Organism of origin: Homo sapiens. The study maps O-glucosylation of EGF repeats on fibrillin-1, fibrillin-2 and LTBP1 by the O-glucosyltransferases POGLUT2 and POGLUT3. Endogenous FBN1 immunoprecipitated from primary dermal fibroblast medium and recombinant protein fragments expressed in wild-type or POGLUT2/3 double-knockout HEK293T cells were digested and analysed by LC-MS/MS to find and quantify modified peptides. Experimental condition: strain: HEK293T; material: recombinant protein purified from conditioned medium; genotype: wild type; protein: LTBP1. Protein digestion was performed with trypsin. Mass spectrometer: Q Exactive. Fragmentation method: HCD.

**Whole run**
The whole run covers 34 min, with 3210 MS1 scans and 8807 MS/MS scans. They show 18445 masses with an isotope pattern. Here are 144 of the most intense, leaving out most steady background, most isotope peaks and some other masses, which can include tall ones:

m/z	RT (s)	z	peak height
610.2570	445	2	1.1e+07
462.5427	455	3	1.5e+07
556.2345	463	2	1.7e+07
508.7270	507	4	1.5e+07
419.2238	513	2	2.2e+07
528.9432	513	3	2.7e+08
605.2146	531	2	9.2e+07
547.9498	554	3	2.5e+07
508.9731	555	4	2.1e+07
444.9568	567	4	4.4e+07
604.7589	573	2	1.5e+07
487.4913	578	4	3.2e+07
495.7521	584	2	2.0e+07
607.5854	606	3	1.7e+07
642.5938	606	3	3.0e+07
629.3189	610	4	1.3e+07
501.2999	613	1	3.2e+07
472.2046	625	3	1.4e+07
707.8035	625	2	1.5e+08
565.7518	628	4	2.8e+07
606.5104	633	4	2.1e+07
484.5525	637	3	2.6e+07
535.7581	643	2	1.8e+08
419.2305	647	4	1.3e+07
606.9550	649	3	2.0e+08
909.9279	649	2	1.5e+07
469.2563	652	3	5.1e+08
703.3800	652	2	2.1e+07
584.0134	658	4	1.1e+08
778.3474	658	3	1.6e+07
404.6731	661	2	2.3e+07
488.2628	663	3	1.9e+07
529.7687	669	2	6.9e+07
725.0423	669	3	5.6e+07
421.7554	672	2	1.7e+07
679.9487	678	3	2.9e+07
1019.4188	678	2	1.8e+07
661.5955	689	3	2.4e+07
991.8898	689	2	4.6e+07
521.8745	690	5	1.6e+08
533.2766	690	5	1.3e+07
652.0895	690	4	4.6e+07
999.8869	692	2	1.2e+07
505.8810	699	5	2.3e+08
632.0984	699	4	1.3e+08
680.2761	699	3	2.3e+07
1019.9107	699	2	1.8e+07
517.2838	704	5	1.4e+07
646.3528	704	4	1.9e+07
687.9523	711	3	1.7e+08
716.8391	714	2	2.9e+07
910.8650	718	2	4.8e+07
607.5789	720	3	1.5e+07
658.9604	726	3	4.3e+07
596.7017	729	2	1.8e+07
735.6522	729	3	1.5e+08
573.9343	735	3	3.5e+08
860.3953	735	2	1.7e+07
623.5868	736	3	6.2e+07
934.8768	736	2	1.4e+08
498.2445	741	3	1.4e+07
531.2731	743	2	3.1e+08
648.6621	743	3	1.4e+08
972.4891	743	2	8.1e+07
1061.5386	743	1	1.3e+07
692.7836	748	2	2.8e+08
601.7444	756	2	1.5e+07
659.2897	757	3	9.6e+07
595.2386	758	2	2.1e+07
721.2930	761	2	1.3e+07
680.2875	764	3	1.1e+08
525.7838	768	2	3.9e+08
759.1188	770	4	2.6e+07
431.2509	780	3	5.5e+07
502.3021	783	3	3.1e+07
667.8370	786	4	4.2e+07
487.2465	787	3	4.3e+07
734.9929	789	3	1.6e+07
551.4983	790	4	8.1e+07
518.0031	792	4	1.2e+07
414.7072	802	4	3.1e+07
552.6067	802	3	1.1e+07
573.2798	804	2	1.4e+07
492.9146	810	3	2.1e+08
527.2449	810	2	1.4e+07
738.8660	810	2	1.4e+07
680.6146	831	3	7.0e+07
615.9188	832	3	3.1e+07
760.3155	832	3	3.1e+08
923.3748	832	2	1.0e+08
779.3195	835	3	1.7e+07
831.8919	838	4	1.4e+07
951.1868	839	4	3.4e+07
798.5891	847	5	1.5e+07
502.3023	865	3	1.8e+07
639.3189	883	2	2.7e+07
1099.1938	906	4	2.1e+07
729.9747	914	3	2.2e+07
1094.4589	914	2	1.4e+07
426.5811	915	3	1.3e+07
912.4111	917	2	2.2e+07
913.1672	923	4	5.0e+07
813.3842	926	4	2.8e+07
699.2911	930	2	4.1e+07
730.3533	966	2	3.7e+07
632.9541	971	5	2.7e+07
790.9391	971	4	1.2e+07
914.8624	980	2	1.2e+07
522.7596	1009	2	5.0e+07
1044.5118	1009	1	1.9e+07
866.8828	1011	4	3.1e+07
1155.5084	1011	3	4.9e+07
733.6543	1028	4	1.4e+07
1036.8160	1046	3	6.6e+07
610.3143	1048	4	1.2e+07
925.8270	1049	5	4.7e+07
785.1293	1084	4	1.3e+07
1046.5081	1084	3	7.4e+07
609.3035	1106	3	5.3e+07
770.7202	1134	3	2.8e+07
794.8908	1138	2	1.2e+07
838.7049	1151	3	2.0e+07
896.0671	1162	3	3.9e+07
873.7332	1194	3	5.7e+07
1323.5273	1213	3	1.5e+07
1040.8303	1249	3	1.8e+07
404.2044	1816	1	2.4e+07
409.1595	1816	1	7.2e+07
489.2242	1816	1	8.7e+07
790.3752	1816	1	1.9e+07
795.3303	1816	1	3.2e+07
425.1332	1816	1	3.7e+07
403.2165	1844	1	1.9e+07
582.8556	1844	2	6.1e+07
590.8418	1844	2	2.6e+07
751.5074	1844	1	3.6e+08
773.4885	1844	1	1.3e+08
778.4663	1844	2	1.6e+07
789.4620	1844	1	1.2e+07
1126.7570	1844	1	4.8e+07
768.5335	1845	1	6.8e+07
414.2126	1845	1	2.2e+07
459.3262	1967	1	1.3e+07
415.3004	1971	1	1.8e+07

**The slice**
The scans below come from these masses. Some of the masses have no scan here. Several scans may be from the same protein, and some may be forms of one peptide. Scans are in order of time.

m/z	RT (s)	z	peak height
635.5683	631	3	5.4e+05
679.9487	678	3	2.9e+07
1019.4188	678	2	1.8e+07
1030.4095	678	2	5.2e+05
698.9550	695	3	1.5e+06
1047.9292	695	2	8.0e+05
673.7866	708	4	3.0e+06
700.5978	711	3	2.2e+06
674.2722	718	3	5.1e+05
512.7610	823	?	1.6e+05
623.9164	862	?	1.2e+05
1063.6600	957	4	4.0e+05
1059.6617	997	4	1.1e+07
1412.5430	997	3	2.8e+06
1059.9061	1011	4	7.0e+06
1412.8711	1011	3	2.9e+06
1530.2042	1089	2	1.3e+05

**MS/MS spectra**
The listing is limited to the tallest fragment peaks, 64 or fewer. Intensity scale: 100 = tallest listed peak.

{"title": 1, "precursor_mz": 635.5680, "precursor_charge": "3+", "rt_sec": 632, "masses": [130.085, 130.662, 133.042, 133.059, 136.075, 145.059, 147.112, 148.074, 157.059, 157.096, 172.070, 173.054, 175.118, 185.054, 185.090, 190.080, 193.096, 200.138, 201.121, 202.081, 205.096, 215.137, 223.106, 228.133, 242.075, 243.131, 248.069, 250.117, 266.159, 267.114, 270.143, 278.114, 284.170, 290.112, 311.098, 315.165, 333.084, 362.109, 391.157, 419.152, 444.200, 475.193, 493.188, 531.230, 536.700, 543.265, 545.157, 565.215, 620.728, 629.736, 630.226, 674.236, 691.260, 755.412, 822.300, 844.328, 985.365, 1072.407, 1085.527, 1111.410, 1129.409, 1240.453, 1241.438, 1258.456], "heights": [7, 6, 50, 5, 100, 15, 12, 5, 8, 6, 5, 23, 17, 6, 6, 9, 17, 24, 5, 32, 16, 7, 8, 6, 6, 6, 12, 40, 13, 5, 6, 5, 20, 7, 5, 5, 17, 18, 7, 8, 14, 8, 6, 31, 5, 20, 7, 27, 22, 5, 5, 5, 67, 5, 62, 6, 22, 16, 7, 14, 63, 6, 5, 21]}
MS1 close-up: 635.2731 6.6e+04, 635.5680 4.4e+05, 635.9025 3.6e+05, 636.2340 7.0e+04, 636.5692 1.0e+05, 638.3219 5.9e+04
Fragment ions:
ion	m/z
y1-NH3	130.09
immonium C(cam)	133.04
immonium Y	136.08
a2	145.06
y1	147.11
b2	173.05
int(NL-CO)	200.14
int(SN)	202.08
int(LE-CO)	215.14
int(NL)	228.13
int(LE)	243.13
int(C[Carbamidomethyl]S)	248.07
y2-H2O	266.16
y2	284.17
int(SNL)	315.17
b3	333.08
int(C[Carbamidomethyl]SN)	362.11
y3	444.20
int(C[Carbamidomethyl]SNL)	475.19
y7^2	493.19
y4	531.23
y8^2	536.70
int(C[Carbamidomethyl]SC[Carbamidomethyl]H)	545.16
y9^2	565.22
y10-H2O^2	620.73
y10^2	629.74
y5-NH3	674.24
y5	691.26
y6	822.30
y7	985.37
y9-H2O	1111.41
y9	1129.41
y10-H2O	1240.45
y10-NH3	1241.44
y10	1258.46
Leading candidate: GDC[Carbamidomethyl]SNLEGSYMC[Carbamidomethyl]SC[Carbamidomethyl]HK
Confidence: 0.99
Protein: Latent-transforming growth factor beta-binding protein 1 (LTBP1, Q14766)

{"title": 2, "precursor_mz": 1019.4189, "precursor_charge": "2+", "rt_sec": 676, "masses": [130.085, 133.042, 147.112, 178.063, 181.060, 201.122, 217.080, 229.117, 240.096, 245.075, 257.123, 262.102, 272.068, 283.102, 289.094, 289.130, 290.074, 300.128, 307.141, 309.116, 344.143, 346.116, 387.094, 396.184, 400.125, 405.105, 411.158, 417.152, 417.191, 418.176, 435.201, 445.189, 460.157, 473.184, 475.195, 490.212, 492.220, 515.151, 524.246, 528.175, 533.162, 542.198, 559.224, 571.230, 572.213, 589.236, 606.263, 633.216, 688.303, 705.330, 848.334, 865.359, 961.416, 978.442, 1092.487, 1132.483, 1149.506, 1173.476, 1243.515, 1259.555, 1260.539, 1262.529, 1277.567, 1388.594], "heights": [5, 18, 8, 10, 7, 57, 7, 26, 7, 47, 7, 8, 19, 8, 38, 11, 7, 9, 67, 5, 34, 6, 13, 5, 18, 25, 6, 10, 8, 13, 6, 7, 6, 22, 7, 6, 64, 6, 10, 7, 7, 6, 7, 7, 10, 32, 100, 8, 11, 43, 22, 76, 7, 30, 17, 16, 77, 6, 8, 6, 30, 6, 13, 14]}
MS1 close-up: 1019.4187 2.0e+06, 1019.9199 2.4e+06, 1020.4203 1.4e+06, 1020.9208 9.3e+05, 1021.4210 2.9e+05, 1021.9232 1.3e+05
Fragment ions:
ion	m/z
y1-NH3	130.09
immonium C(cam)	133.04
y1	147.11
a2	201.12
int(DE-CO)	217.08
b2	229.12
int(DE)	245.08
int(QQ)	257.12
int(C[Carbamidomethyl]Q)	289.09
y2-H2O	289.13
int(QGN)	300.13
y2	307.14
b3	344.14
int(GQC[Carbamidomethyl])	346.12
int(DEC[Carbamidomethyl]-H2O)	387.09
int(DEC[Carbamidomethyl])	405.11
int(C[Carbamidomethyl]QQ)	417.15
y3-H2O	417.19
y3-NH3	418.18
y3	435.20
a4	445.19
int(NGQC[Carbamidomethyl])	460.16
b4	473.18
y4-NH3	475.20
y4	492.22
int(DEC[Carbamidomethyl]Q)	533.16
y5-NH3	589.24
y5	606.26
b5	633.22
y6-NH3	688.30
y6	705.33
y7-NH3	848.33
y7	865.36
y8-NH3	961.42
y8	978.44
y9	1092.49
y10-NH3	1132.48
y10	1149.51
b10	1173.48
y11-NH3	1260.54
y11	1277.57
y12-NH3	1388.59
Leading candidate: DIDEC[Carbamidomethyl]QQGNLC[Carbamidomethyl]VNGQC[Carbamidomethyl]K
Confidence: 0.99
Protein: Latent-transforming growth factor beta-binding protein 1 (LTBP1, Q14766)

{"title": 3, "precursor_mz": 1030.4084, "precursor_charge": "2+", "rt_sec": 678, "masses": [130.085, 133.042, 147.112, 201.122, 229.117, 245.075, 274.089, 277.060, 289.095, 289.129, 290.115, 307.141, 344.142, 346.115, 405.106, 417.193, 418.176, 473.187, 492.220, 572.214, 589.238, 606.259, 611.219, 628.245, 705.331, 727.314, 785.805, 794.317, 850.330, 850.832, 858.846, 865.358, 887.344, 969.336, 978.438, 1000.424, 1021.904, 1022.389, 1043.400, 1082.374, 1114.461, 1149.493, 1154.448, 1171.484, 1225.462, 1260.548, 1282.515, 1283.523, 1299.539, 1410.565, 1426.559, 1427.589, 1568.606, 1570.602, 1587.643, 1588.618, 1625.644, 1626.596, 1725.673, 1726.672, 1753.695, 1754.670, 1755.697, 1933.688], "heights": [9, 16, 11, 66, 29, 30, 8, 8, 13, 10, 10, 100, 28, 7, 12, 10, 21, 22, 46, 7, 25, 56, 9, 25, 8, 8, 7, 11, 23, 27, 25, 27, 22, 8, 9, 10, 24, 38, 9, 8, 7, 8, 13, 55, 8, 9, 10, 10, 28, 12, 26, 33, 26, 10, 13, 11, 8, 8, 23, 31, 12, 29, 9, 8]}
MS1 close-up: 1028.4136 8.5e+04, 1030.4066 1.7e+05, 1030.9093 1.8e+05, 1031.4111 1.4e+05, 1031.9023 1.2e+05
Fragment ions: nothing assigned
Leading candidate: no reliable match

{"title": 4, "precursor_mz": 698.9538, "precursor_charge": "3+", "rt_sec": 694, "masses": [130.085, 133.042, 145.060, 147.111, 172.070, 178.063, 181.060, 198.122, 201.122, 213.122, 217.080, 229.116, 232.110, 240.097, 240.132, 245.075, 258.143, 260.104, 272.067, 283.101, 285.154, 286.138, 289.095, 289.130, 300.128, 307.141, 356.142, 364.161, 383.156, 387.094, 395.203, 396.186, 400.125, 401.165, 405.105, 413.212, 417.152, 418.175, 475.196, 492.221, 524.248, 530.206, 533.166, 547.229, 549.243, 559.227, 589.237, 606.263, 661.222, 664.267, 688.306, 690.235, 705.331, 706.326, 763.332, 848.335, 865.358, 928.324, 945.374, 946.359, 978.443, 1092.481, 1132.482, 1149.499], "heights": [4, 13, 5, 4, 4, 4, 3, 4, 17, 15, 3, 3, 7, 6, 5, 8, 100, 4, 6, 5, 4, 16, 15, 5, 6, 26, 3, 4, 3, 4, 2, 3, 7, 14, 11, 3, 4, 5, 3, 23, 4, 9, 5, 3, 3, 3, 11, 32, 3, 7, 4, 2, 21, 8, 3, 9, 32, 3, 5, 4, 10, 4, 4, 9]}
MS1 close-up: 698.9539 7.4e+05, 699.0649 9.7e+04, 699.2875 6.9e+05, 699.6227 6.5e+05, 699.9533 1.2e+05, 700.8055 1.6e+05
Relative to scan 2, this peptide measures about 57.02 Da heavier. Shared peaks include that scan's y2, y4, y5, y6, y7, y8, y9 and y10. Shifted by that mass: that scan's b2 to 286.14, b3 to 401.17, b4 to 530.21, b5 to 690.24.
Fragment ions:
ion	m/z
y1-NH3	130.09
immonium C(cam)	133.04
a1	145.06
y1	147.11
int(GN)	172.07
int(ID-CO)	201.12
int(DE-CO)	217.08
int(ID)	229.12
int(C[Carbamidomethyl]V-CO)	232.11
int(DE)	245.08
a2	258.14
int(C[Carbamidomethyl]V)	260.10
int(GNL)	285.15
b2	286.14
int(C[Carbamidomethyl]Q)	289.10
y2-H2O	289.13
int(QGN)	300.13
y2	307.14
b3-H2O	383.16
int(DEC[Carbamidomethyl]-H2O)	387.09
b3	401.17
int(DEC[Carbamidomethyl])	405.11
int(QGNL)	413.21
int(C[Carbamidomethyl]QQ)	417.15
y3-NH3	418.18
y4-NH3	475.20
y4	492.22
b4	530.21
int(DEC[Carbamidomethyl]Q)	533.17
y5-NH3	589.24
y5	606.26
y6-NH3	688.31
b5	690.24
y6	705.33
y7-NH3	848.34
y7	865.36
b7	946.36
y8	978.44
y9	1092.48
y10-NH3	1132.48
y10	1149.50
Leading candidate: [Carbamidomethyl]-DIDEC[Carbamidomethyl]QQGNLC[Carbamidomethyl]VNGQC[Carbamidomethyl]K
Confidence: 0.70
Protein: Latent-transforming growth factor beta-binding protein 1 (LTBP1, Q14766), if the peptide is right

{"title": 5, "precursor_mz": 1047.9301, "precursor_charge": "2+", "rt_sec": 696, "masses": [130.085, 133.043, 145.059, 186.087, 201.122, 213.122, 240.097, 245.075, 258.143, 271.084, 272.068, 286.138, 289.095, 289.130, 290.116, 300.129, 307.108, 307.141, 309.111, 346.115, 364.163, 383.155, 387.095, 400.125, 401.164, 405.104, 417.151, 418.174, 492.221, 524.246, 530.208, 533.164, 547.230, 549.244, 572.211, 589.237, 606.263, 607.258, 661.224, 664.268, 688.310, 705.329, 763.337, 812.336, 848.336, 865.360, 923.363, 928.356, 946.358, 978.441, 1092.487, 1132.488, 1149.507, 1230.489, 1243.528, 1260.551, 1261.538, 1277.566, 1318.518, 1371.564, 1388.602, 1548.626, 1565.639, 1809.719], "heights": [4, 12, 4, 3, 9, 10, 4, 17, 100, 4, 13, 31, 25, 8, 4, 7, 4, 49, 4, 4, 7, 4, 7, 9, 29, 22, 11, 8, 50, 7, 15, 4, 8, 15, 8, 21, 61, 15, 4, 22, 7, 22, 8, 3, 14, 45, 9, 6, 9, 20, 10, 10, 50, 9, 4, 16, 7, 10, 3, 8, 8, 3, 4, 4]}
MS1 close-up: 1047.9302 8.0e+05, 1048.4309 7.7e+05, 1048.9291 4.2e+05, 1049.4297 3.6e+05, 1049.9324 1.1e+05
Compared with scan 2, the neutral mass is about 57.02 Da heavier. Shared peaks include scan 2's y4, y5, y6, y7, y8, y9, y10 and y11. Shifted by that mass: that scan's b2 to 286.14, b3 to 401.16, b4 to 530.21, b10 to 1230.49.
Fragment ions:
ion	m/z
y1-NH3	130.09
immonium C(cam)	133.04
a1	145.06
int(QG)	186.09
int(DE)	245.08
a2	258.14
b2	286.14
int(C[Carbamidomethyl]Q)	289.10
y2-H2O	289.13
y2-NH3	290.12
int(QGN)	300.13
y2	307.14
int(GQC[Carbamidomethyl])	346.12
b3-H2O	383.16
int(DEC[Carbamidomethyl]-H2O)	387.10
b3	401.16
int(DEC[Carbamidomethyl])	405.10
int(C[Carbamidomethyl]QQ)	417.15
y3-NH3	418.17
y4	492.22
b4	530.21
int(DEC[Carbamidomethyl]Q)	533.16
y5-NH3	589.24
y5	606.26
y6-NH3	688.31
y6	705.33
y7-NH3	848.34
y7	865.36
b7	946.36
y8	978.44
y9	1092.49
y10-NH3	1132.49
y10	1149.51
b10	1230.49
y11	1277.57
y12-NH3	1388.60
y13-NH3	1548.63
y13	1565.64
y15	1809.72
Leading candidate: [Carbamidomethyl]-DIDEC[Carbamidomethyl]QQGNLC[Carbamidomethyl]VNGQC[Carbamidomethyl]K
Confidence: 0.65
Not ruled out: D[Carbamidomethyl]IDEC[Carbamidomethyl]QQGNLC[Carbamidomethyl]VNGQC[Carbamidomethyl]K (confidence 0.05)
Positional isomers that this scan does not fully resolve.
Protein: Latent-transforming growth factor beta-binding protein 1 (LTBP1, Q14766), if the peptide is right

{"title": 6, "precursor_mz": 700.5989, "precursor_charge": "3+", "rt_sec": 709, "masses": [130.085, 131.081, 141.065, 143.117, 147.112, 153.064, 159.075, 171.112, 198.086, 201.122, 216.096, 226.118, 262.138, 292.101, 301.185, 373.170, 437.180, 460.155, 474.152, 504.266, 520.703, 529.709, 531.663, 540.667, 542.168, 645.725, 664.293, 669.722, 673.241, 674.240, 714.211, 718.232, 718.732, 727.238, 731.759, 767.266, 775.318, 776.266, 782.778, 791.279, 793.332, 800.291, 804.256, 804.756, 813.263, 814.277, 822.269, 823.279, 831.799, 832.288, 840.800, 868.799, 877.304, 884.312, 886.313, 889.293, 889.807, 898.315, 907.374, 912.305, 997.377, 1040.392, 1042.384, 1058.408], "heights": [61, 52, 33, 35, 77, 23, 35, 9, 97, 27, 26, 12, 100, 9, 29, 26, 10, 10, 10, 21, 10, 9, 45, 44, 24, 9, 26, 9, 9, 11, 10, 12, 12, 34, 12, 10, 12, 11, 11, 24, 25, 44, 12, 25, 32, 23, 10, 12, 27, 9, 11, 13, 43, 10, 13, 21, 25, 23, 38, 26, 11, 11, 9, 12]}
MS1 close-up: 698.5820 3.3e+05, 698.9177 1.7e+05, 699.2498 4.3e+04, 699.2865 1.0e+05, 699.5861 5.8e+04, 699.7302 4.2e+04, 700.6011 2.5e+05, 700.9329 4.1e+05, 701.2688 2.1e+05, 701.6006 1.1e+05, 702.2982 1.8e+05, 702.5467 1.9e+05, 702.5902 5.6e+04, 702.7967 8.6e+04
Fragment ions: nothing assigned
Leading candidate: no reliable match

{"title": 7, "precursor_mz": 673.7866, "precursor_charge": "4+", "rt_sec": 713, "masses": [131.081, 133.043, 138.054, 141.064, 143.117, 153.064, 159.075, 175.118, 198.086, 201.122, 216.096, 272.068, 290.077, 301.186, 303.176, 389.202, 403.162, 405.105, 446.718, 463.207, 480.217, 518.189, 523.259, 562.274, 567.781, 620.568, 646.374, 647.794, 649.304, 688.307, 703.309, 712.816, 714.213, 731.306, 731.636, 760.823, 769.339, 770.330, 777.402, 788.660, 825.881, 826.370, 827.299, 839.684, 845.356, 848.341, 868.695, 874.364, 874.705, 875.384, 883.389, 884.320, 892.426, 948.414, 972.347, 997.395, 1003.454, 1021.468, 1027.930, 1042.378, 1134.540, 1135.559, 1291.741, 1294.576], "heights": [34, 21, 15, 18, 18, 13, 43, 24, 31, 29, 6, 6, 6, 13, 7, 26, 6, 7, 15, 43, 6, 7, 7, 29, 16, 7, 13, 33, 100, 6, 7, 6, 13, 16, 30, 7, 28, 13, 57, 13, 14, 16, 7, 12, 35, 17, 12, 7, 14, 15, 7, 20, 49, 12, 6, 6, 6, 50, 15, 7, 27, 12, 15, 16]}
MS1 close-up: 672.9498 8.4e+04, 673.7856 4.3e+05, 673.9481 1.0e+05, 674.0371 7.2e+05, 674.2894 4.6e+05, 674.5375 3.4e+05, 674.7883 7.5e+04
Fragment ions:
ion	m/z
a2	131.08
immonium C(cam)	133.04
b2-H2O	141.06
b2	159.08
y1	175.12
b3-H2O	198.09
b3	216.10
int(C[Carbamidomethyl]E-H2O)	272.07
int(C[Carbamidomethyl]E)	290.08
y2	303.18
y6^2	389.20
int(EC[Carbamidomethyl]L)	403.16
int(C[Carbamidomethyl]ED)	405.11
y7^2	446.72
y3	463.21
int(C[Carbamidomethyl]EDI)	518.19
y4	562.27
y9^2	567.78
y10^2	647.79
y5	649.30
y11-H2O^2	703.31
y17^3	731.31
y17^3 M+1	731.64
y12-NH3^2	760.82
y12^2	769.34
y6	777.40
y19^3	788.66
y13^2	825.88
y21^3	845.36
y22^3	874.36
y22^3 M+1	874.71
y7-NH3	875.38
y14^2	883.39
y7	892.43
y8-H2O	1003.45
y8	1021.47
y16^2	1027.93
b10	1042.38
y9	1134.54
y10	1294.58
Leading candidate: ASGLGDHC[Carbamidomethyl]EDINEC[Carbamidomethyl]LEDKSVC[Carbamidomethyl]QR
Confidence: 0.99
Protein: Latent-transforming growth factor beta-binding protein 1 (LTBP1, Q14766)

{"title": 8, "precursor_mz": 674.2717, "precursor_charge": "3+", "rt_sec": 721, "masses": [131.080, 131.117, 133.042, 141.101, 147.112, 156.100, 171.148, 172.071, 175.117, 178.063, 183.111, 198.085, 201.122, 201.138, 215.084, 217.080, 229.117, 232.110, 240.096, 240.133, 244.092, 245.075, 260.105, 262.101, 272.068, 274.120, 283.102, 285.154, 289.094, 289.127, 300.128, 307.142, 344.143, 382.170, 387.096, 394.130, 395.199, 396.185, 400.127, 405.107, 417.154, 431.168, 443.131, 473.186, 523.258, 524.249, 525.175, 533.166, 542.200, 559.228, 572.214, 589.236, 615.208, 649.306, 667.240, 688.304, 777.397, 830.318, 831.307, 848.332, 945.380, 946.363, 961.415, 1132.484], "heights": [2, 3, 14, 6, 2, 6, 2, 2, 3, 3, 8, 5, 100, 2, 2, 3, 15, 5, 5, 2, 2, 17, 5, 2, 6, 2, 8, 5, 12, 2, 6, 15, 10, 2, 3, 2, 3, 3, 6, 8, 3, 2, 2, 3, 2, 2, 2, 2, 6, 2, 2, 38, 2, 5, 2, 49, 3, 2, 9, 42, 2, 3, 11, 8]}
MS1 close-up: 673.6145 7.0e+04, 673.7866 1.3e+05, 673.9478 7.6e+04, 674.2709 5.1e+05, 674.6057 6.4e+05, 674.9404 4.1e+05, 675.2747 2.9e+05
Fragment ions:
ion	m/z
immonium C(cam)	133.04
y1	147.11
int(GN)	172.07
a2	201.12
int(DE-CO)	217.08
b2	229.12
int(C[Carbamidomethyl]V-CO)	232.11
int(DE)	245.08
int(C[Carbamidomethyl]V)	260.11
int(LC[Carbamidomethyl])	274.12
int(N[Ammonia-loss]GQ)	283.10
int(GNL)	285.15
int(C[Carbamidomethyl]Q)	289.09
int(QGN)	300.13
y2	307.14
b3	344.14
int(VN[Ammonia-loss]GQ)	382.17
int(DEC[Carbamidomethyl]-H2O)	387.10
int(DEC[Carbamidomethyl])	405.11
int(C[Carbamidomethyl]QQ)	417.15
int(N[Ammonia-loss]GQC[Carbamidomethyl])	443.13
b4	473.19
int(DEC[Carbamidomethyl]Q)	533.17
y5-NH3	572.21
y5	589.24
b5-H2O	615.21
y6	688.30
y7-NH3	831.31
y7	848.33
b8	946.36
y8	961.42
y10	1132.48
Leading candidate: DIDEC[Carbamidomethyl]QQGNLC[Carbamidomethyl]VN[Ammonia-loss]GQC[Carbamidomethyl]K
Confidence: 0.45
Not ruled out: DIDEC[Carbamidomethyl]QQGNLC[Carbamidomethyl]VNGQ[Ammonia-loss]C[Carbamidomethyl]K (confidence 0.25)
Positional isomers that this scan does not fully resolve.
Protein: Latent-transforming growth factor beta-binding protein 1 (LTBP1, Q14766), if the peptide is right

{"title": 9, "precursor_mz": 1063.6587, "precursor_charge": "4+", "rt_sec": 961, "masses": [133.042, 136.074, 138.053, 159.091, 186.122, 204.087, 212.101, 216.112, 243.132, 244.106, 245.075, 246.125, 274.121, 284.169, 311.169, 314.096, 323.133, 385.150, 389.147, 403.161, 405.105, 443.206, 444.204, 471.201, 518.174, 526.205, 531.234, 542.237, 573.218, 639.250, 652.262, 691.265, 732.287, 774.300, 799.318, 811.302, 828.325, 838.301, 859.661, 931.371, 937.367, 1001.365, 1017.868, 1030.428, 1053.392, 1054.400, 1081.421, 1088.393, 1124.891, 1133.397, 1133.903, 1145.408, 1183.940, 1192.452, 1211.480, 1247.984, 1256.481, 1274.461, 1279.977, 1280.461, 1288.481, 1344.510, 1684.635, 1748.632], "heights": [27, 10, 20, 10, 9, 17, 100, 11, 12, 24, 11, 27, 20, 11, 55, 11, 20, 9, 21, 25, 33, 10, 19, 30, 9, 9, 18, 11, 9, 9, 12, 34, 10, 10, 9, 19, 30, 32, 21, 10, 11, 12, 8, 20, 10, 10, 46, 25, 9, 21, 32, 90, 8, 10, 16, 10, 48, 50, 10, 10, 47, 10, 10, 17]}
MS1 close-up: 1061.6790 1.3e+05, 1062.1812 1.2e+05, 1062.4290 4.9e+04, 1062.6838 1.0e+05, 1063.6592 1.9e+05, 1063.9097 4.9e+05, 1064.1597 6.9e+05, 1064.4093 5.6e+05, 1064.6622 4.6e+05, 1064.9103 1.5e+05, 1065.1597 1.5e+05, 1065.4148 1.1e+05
Against scan 1, the neutral mass is about 2346.92 Da heavier. Recurring here: that scan's y2, y3, y4 and y5.
Fragment ions:
ion	m/z
immonium C(cam)	133.04
immonium Y	136.07
immonium W	159.09
int(PN)	212.10
a2	216.11
int(LE)	243.13
b2	244.11
int(DE)	245.08
int(C[Carbamidomethyl]L-CO)	246.13
int(C[Carbamidomethyl]L)	274.12
y2	284.17
int(PNV)	311.17
int(EC[Carbamidomethyl]L-H2O)	385.15
int(C[Carbamidomethyl]LD)	389.15
int(EC[Carbamidomethyl]L)	403.16
int(DEC[Carbamidomethyl])	405.11
y3	444.20
int(PNVC[Carbamidomethyl])	471.20
b5-NH3	526.21
y4	531.23
int(PNVC[Carbamidomethyl]A)	542.24
y9^2	573.22
y5	691.27
y6-CH4SO	774.30
b7-NH3	799.32
y6	838.30
b8	931.37
y7-CH4SO	937.37
y7	1001.37
y17^2	1017.87
b9	1030.43
y18^2	1053.39
y9-CH4SO	1081.42
y8	1088.39
y19-NH3^2	1124.89
y19^2	1133.40
y19^2 M+1	1133.90
y9	1145.41
b11-H2O	1256.48
y10	1274.46
y22-NH3^2	1279.98
y22^2	1288.48
y23-NH3^2	1344.51
y14	1748.63
Leading candidate: GWNGQC[Carbamidomethyl]LDVDEC[Carbamidomethyl]LEPNVC[Carbamidomethyl]ANGDC[Carbamidomethyl]SNLEGSYM[Oxidation]C[Carbamidomethyl]SC[Carbamidomethyl]HK
Confidence: 0.90
Protein: Latent-transforming growth factor beta-binding protein 1 (LTBP1, Q14766)

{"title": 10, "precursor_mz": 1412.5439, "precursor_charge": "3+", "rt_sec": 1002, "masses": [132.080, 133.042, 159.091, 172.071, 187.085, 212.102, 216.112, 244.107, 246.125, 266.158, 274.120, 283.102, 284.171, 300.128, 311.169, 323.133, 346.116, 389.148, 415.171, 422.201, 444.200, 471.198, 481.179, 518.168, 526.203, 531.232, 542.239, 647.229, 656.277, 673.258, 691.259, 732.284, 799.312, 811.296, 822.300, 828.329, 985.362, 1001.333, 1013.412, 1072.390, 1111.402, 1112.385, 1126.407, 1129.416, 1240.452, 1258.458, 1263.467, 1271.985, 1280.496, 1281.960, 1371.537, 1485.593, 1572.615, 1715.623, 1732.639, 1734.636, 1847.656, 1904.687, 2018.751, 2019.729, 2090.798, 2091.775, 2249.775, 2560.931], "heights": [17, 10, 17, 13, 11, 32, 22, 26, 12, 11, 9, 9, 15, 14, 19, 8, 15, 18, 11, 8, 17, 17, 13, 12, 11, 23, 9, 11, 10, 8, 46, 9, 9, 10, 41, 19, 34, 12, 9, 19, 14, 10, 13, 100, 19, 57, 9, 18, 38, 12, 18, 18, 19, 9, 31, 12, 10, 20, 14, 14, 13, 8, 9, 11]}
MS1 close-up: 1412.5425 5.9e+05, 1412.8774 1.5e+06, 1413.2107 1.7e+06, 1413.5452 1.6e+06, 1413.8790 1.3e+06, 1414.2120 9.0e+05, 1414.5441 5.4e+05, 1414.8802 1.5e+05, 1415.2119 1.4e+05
Against scan 9, the neutral mass is about 16.00 Da lighter. Shared peaks include scan 9's b2, y2, y3, y4 and y5. Shifted by that mass: scan 9's y6 to 822.30, y7 to 985.36, y8 to 1072.39, y9 to 1129.42, y10 to 1258.46.
Fragment ions:
ion	m/z
immonium C(cam)	133.04
immonium W	159.09
int(NG)	172.07
int(PN)	212.10
a2	216.11
b2	244.11
int(C[Carbamidomethyl]L-CO)	246.13
y2-H2O	266.16
int(C[Carbamidomethyl]L)	274.12
y2	284.17
int(NGQ)	300.13
int(PNV)	311.17
int(GQC[Carbamidomethyl])	346.12
int(C[Carbamidomethyl]LD)	389.15
b4	415.17
y3	444.20
int(PNVC[Carbamidomethyl])	471.20
b5-NH3	526.20
y4	531.23
int(PNVC[Carbamidomethyl]A)	542.24
int(PNVC[Carbamidomethyl]AN)	656.28
y5-H2O	673.26
y5	691.26
b7-NH3	799.31
y6	822.30
y7	985.36
b9-NH3	1013.41
y8	1072.39
y9-H2O	1111.40
y9-NH3	1112.39
y9	1129.42
y10-H2O	1240.45
y10	1258.46
y22-NH3^2	1271.99
y22^2	1280.50
y11	1371.54
y12	1485.59
y13	1572.62
y14-NH3	1715.62
y14	1732.64
y15	1847.66
y16	1904.69
y17	2018.75
y19	2249.78
Leading candidate: GWNGQC[Carbamidomethyl]LDVDEC[Carbamidomethyl]LEPNVC[Carbamidomethyl]ANGDC[Carbamidomethyl]SNLEGSYMC[Carbamidomethyl]SC[Carbamidomethyl]HK
Confidence: 0.98
Protein: Latent-transforming growth factor beta-binding protein 1 (LTBP1, Q14766)

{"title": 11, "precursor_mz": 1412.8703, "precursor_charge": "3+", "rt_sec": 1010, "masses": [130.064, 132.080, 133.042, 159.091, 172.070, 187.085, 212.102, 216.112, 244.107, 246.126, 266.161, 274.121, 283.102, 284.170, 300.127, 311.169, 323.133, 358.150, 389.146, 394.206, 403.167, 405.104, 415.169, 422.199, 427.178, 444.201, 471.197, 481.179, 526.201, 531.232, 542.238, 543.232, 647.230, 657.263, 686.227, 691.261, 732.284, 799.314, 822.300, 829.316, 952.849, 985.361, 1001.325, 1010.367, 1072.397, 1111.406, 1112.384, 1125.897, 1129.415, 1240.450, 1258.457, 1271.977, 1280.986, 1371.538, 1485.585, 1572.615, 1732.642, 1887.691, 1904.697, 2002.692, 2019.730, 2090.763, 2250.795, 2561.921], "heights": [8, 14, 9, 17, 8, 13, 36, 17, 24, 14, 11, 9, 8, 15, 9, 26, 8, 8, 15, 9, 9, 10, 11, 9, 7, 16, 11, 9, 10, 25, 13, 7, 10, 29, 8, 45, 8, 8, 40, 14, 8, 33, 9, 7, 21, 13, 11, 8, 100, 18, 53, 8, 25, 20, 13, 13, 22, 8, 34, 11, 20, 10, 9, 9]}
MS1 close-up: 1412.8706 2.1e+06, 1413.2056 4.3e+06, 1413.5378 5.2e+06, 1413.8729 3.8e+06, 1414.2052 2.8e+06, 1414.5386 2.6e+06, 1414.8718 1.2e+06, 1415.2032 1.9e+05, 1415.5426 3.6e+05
Against scan 10, the neutral mass is about 0.98 Da heavier. The peaks in common include scan 10's y8, y9, y10, y11, y12, y13, y14 and y16. Shifted by that mass, divided by the ion's charge: that scan's y17 to 2019.73, y19 to 2250.80, y22^2 to 1280.99.
Fragment ions:
ion	m/z
immonium C(cam)	133.04
immonium W	159.09
int(NG)	172.07
int(PN)	212.10
a2	216.11
b2	244.11
int(C[Carbamidomethyl]L-CO)	246.13
y2-H2O	266.16
int(C[Carbamidomethyl]L)	274.12
y2	284.17
int(NGQ)	300.13
int(PNV)	311.17
b3	358.15
int(C[Carbamidomethyl]LD)	389.15
int(DEC[Carbamidomethyl])	405.10
b4	415.17
y3-NH3	427.18
y3	444.20
int(PNVC[Carbamidomethyl])	471.20
b5-NH3	526.20
y4	531.23
int(PNVC[Carbamidomethyl]A)	542.24
b5	543.23
int(PNVC[Carbamidomethyl]AN[Deamidated])	657.26
b6-NH3	686.23
y5	691.26
b7-NH3	799.31
y6	822.30
y16^2	952.85
y7	985.36
y17^2	1010.37
y8	1072.40
y9-H2O	1111.41
y9-NH3	1112.38
y19^2	1125.90
y9	1129.42
y10-H2O	1240.45
y10	1258.46
y22-H2O^2	1271.98
y22^2	1280.99
y11	1371.54
y12	1485.59
y13	1572.62
y14	1732.64
y16	1904.70
y17-NH3	2002.69
y17	2019.73
y18	2090.76
y19	2250.80
Leading candidate: GWNGQC[Carbamidomethyl]LDVDEC[Carbamidomethyl]LEPNVC[Carbamidomethyl]AN[Deamidated]GDC[Carbamidomethyl]SNLEGSYMC[Carbamidomethyl]SC[Carbamidomethyl]HK
Confidence: 0.99
Protein: Latent-transforming growth factor beta-binding protein 1 (LTBP1, Q14766)

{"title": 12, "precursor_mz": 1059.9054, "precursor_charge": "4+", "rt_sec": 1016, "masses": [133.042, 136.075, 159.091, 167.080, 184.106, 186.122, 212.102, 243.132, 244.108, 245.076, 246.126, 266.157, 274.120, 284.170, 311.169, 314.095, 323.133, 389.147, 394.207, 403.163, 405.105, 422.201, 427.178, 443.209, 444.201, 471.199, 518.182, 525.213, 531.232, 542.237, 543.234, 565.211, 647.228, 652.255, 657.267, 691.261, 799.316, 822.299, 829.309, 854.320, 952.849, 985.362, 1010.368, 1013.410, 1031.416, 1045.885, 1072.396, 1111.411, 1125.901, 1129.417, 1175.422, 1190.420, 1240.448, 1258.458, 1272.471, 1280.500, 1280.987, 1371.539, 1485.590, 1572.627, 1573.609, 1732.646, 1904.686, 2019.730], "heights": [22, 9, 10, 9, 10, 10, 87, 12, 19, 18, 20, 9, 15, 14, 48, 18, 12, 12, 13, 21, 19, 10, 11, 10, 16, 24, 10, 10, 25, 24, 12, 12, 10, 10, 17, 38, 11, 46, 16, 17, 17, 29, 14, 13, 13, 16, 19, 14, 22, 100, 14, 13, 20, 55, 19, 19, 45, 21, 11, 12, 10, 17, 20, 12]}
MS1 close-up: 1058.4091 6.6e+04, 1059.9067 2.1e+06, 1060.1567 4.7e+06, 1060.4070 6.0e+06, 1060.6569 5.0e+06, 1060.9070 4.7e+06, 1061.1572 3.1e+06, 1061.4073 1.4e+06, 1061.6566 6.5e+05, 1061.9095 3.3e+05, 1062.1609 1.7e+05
The same neutral mass as scan 11, at another charge and at about the same time. Shared peaks include scan 11's y13, y14, y16, y16^2, y17, y17^2, y19^2 and y22^2.
Fragment ions:
ion	m/z
immonium C(cam)	133.04
immonium Y	136.08
immonium W	159.09
int(PN-CO)	184.11
int(PN)	212.10
int(LE)	243.13
b2	244.11
int(DE)	245.08
int(C[Carbamidomethyl]L-CO)	246.13
int(C[Carbamidomethyl]L)	274.12
y2	284.17
int(PNV)	311.17
int(C[Carbamidomethyl]LD)	389.15
int(EC[Carbamidomethyl]L)	403.16
int(DEC[Carbamidomethyl])	405.11
y3-NH3	427.18
int(LDVD)	443.21
y3	444.20
int(PNVC[Carbamidomethyl])	471.20
b5-H2O	525.21
y4	531.23
int(PNVC[Carbamidomethyl]A)	542.24
b5	543.23
y9^2	565.21
int(PNVC[Carbamidomethyl]AN[Deamidated])	657.27
y5	691.26
b7-NH3	799.32
y6	822.30
y22^3	854.32
y16^2	952.85
y7	985.36
y17^2	1010.37
b9-NH3	1013.41
y18^2	1045.89
y8	1072.40
y9-H2O	1111.41
y19^2	1125.90
y9	1129.42
y20^2	1175.42
y10-H2O	1240.45
y10	1258.46
y22-NH3^2	1272.47
y22^2	1280.99
y11	1371.54
y12	1485.59
y13	1572.63
y14	1732.65
y16	1904.69
y17	2019.73
Leading candidate: GWNGQC[Carbamidomethyl]LDVDEC[Carbamidomethyl]LEPNVC[Carbamidomethyl]AN[Deamidated]GDC[Carbamidomethyl]SNLEGSYMC[Carbamidomethyl]SC[Carbamidomethyl]HK
Confidence: 0.99
Protein: Latent-transforming growth factor beta-binding protein 1 (LTBP1, Q14766)

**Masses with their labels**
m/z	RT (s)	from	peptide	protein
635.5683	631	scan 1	GDC[Carbamidomethyl]SNLEGSYMC[Carbamidomethyl]SC[Carbamidomethyl]HK	LTBP1
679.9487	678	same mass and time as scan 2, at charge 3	DIDEC[Carbamidomethyl]QQGNLC[Carbamidomethyl]VNGQC[Carbamidomethyl]K	LTBP1
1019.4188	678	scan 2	DIDEC[Carbamidomethyl]QQGNLC[Carbamidomethyl]VNGQC[Carbamidomethyl]K	LTBP1
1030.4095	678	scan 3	unknown	-
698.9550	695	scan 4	[Carbamidomethyl]-DIDEC[Carbamidomethyl]QQGNLC[Carbamidomethyl]VNGQC[Carbamidomethyl]K (uncertain)	LTBP1, if the peptide is right
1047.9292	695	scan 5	[Carbamidomethyl]-DIDEC[Carbamidomethyl]QQGNLC[Carbamidomethyl]VNGQC[Carbamidomethyl]K (uncertain)	LTBP1, if the peptide is right
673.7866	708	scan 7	ASGLGDHC[Carbamidomethyl]EDINEC[Carbamidomethyl]LEDKSVC[Carbamidomethyl]QR	LTBP1
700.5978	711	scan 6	unknown	-
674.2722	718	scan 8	DIDEC[Carbamidomethyl]QQGNLC[Carbamidomethyl]VN[Ammonia-loss]GQC[Carbamidomethyl]K (only a guess)	LTBP1, if the peptide is right
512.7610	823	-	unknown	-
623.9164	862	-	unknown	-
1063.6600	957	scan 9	GWNGQC[Carbamidomethyl]LDVDEC[Carbamidomethyl]LEPNVC[Carbamidomethyl]ANGDC[Carbamidomethyl]SNLEGSYM[Oxidation]C[Carbamidomethyl]SC[Carbamidomethyl]HK	LTBP1
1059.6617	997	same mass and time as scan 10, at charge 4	GWNGQC[Carbamidomethyl]LDVDEC[Carbamidomethyl]LEPNVC[Carbamidomethyl]ANGDC[Carbamidomethyl]SNLEGSYMC[Carbamidomethyl]SC[Carbamidomethyl]HK	LTBP1
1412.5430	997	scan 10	GWNGQC[Carbamidomethyl]LDVDEC[Carbamidomethyl]LEPNVC[Carbamidomethyl]ANGDC[Carbamidomethyl]SNLEGSYMC[Carbamidomethyl]SC[Carbamidomethyl]HK	LTBP1
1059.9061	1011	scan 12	GWNGQC[Carbamidomethyl]LDVDEC[Carbamidomethyl]LEPNVC[Carbamidomethyl]AN[Deamidated]GDC[Carbamidomethyl]SNLEGSYMC[Carbamidomethyl]SC[Carbamidomethyl]HK	LTBP1
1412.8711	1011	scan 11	GWNGQC[Carbamidomethyl]LDVDEC[Carbamidomethyl]LEPNVC[Carbamidomethyl]AN[Deamidated]GDC[Carbamidomethyl]SNLEGSYMC[Carbamidomethyl]SC[Carbamidomethyl]HK	LTBP1
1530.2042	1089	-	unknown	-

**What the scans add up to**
- Scans 1, 2, 7, 9, 10, 11 and 12: 4 peptides of Latent-transforming growth factor beta-binding protein 1 (LTBP1, Q14766). These scans cover residues 1031-1066, 1079-1095 and 1152-1174 of its 1721 residues. Scans 4, 5 and 8 may belong here too.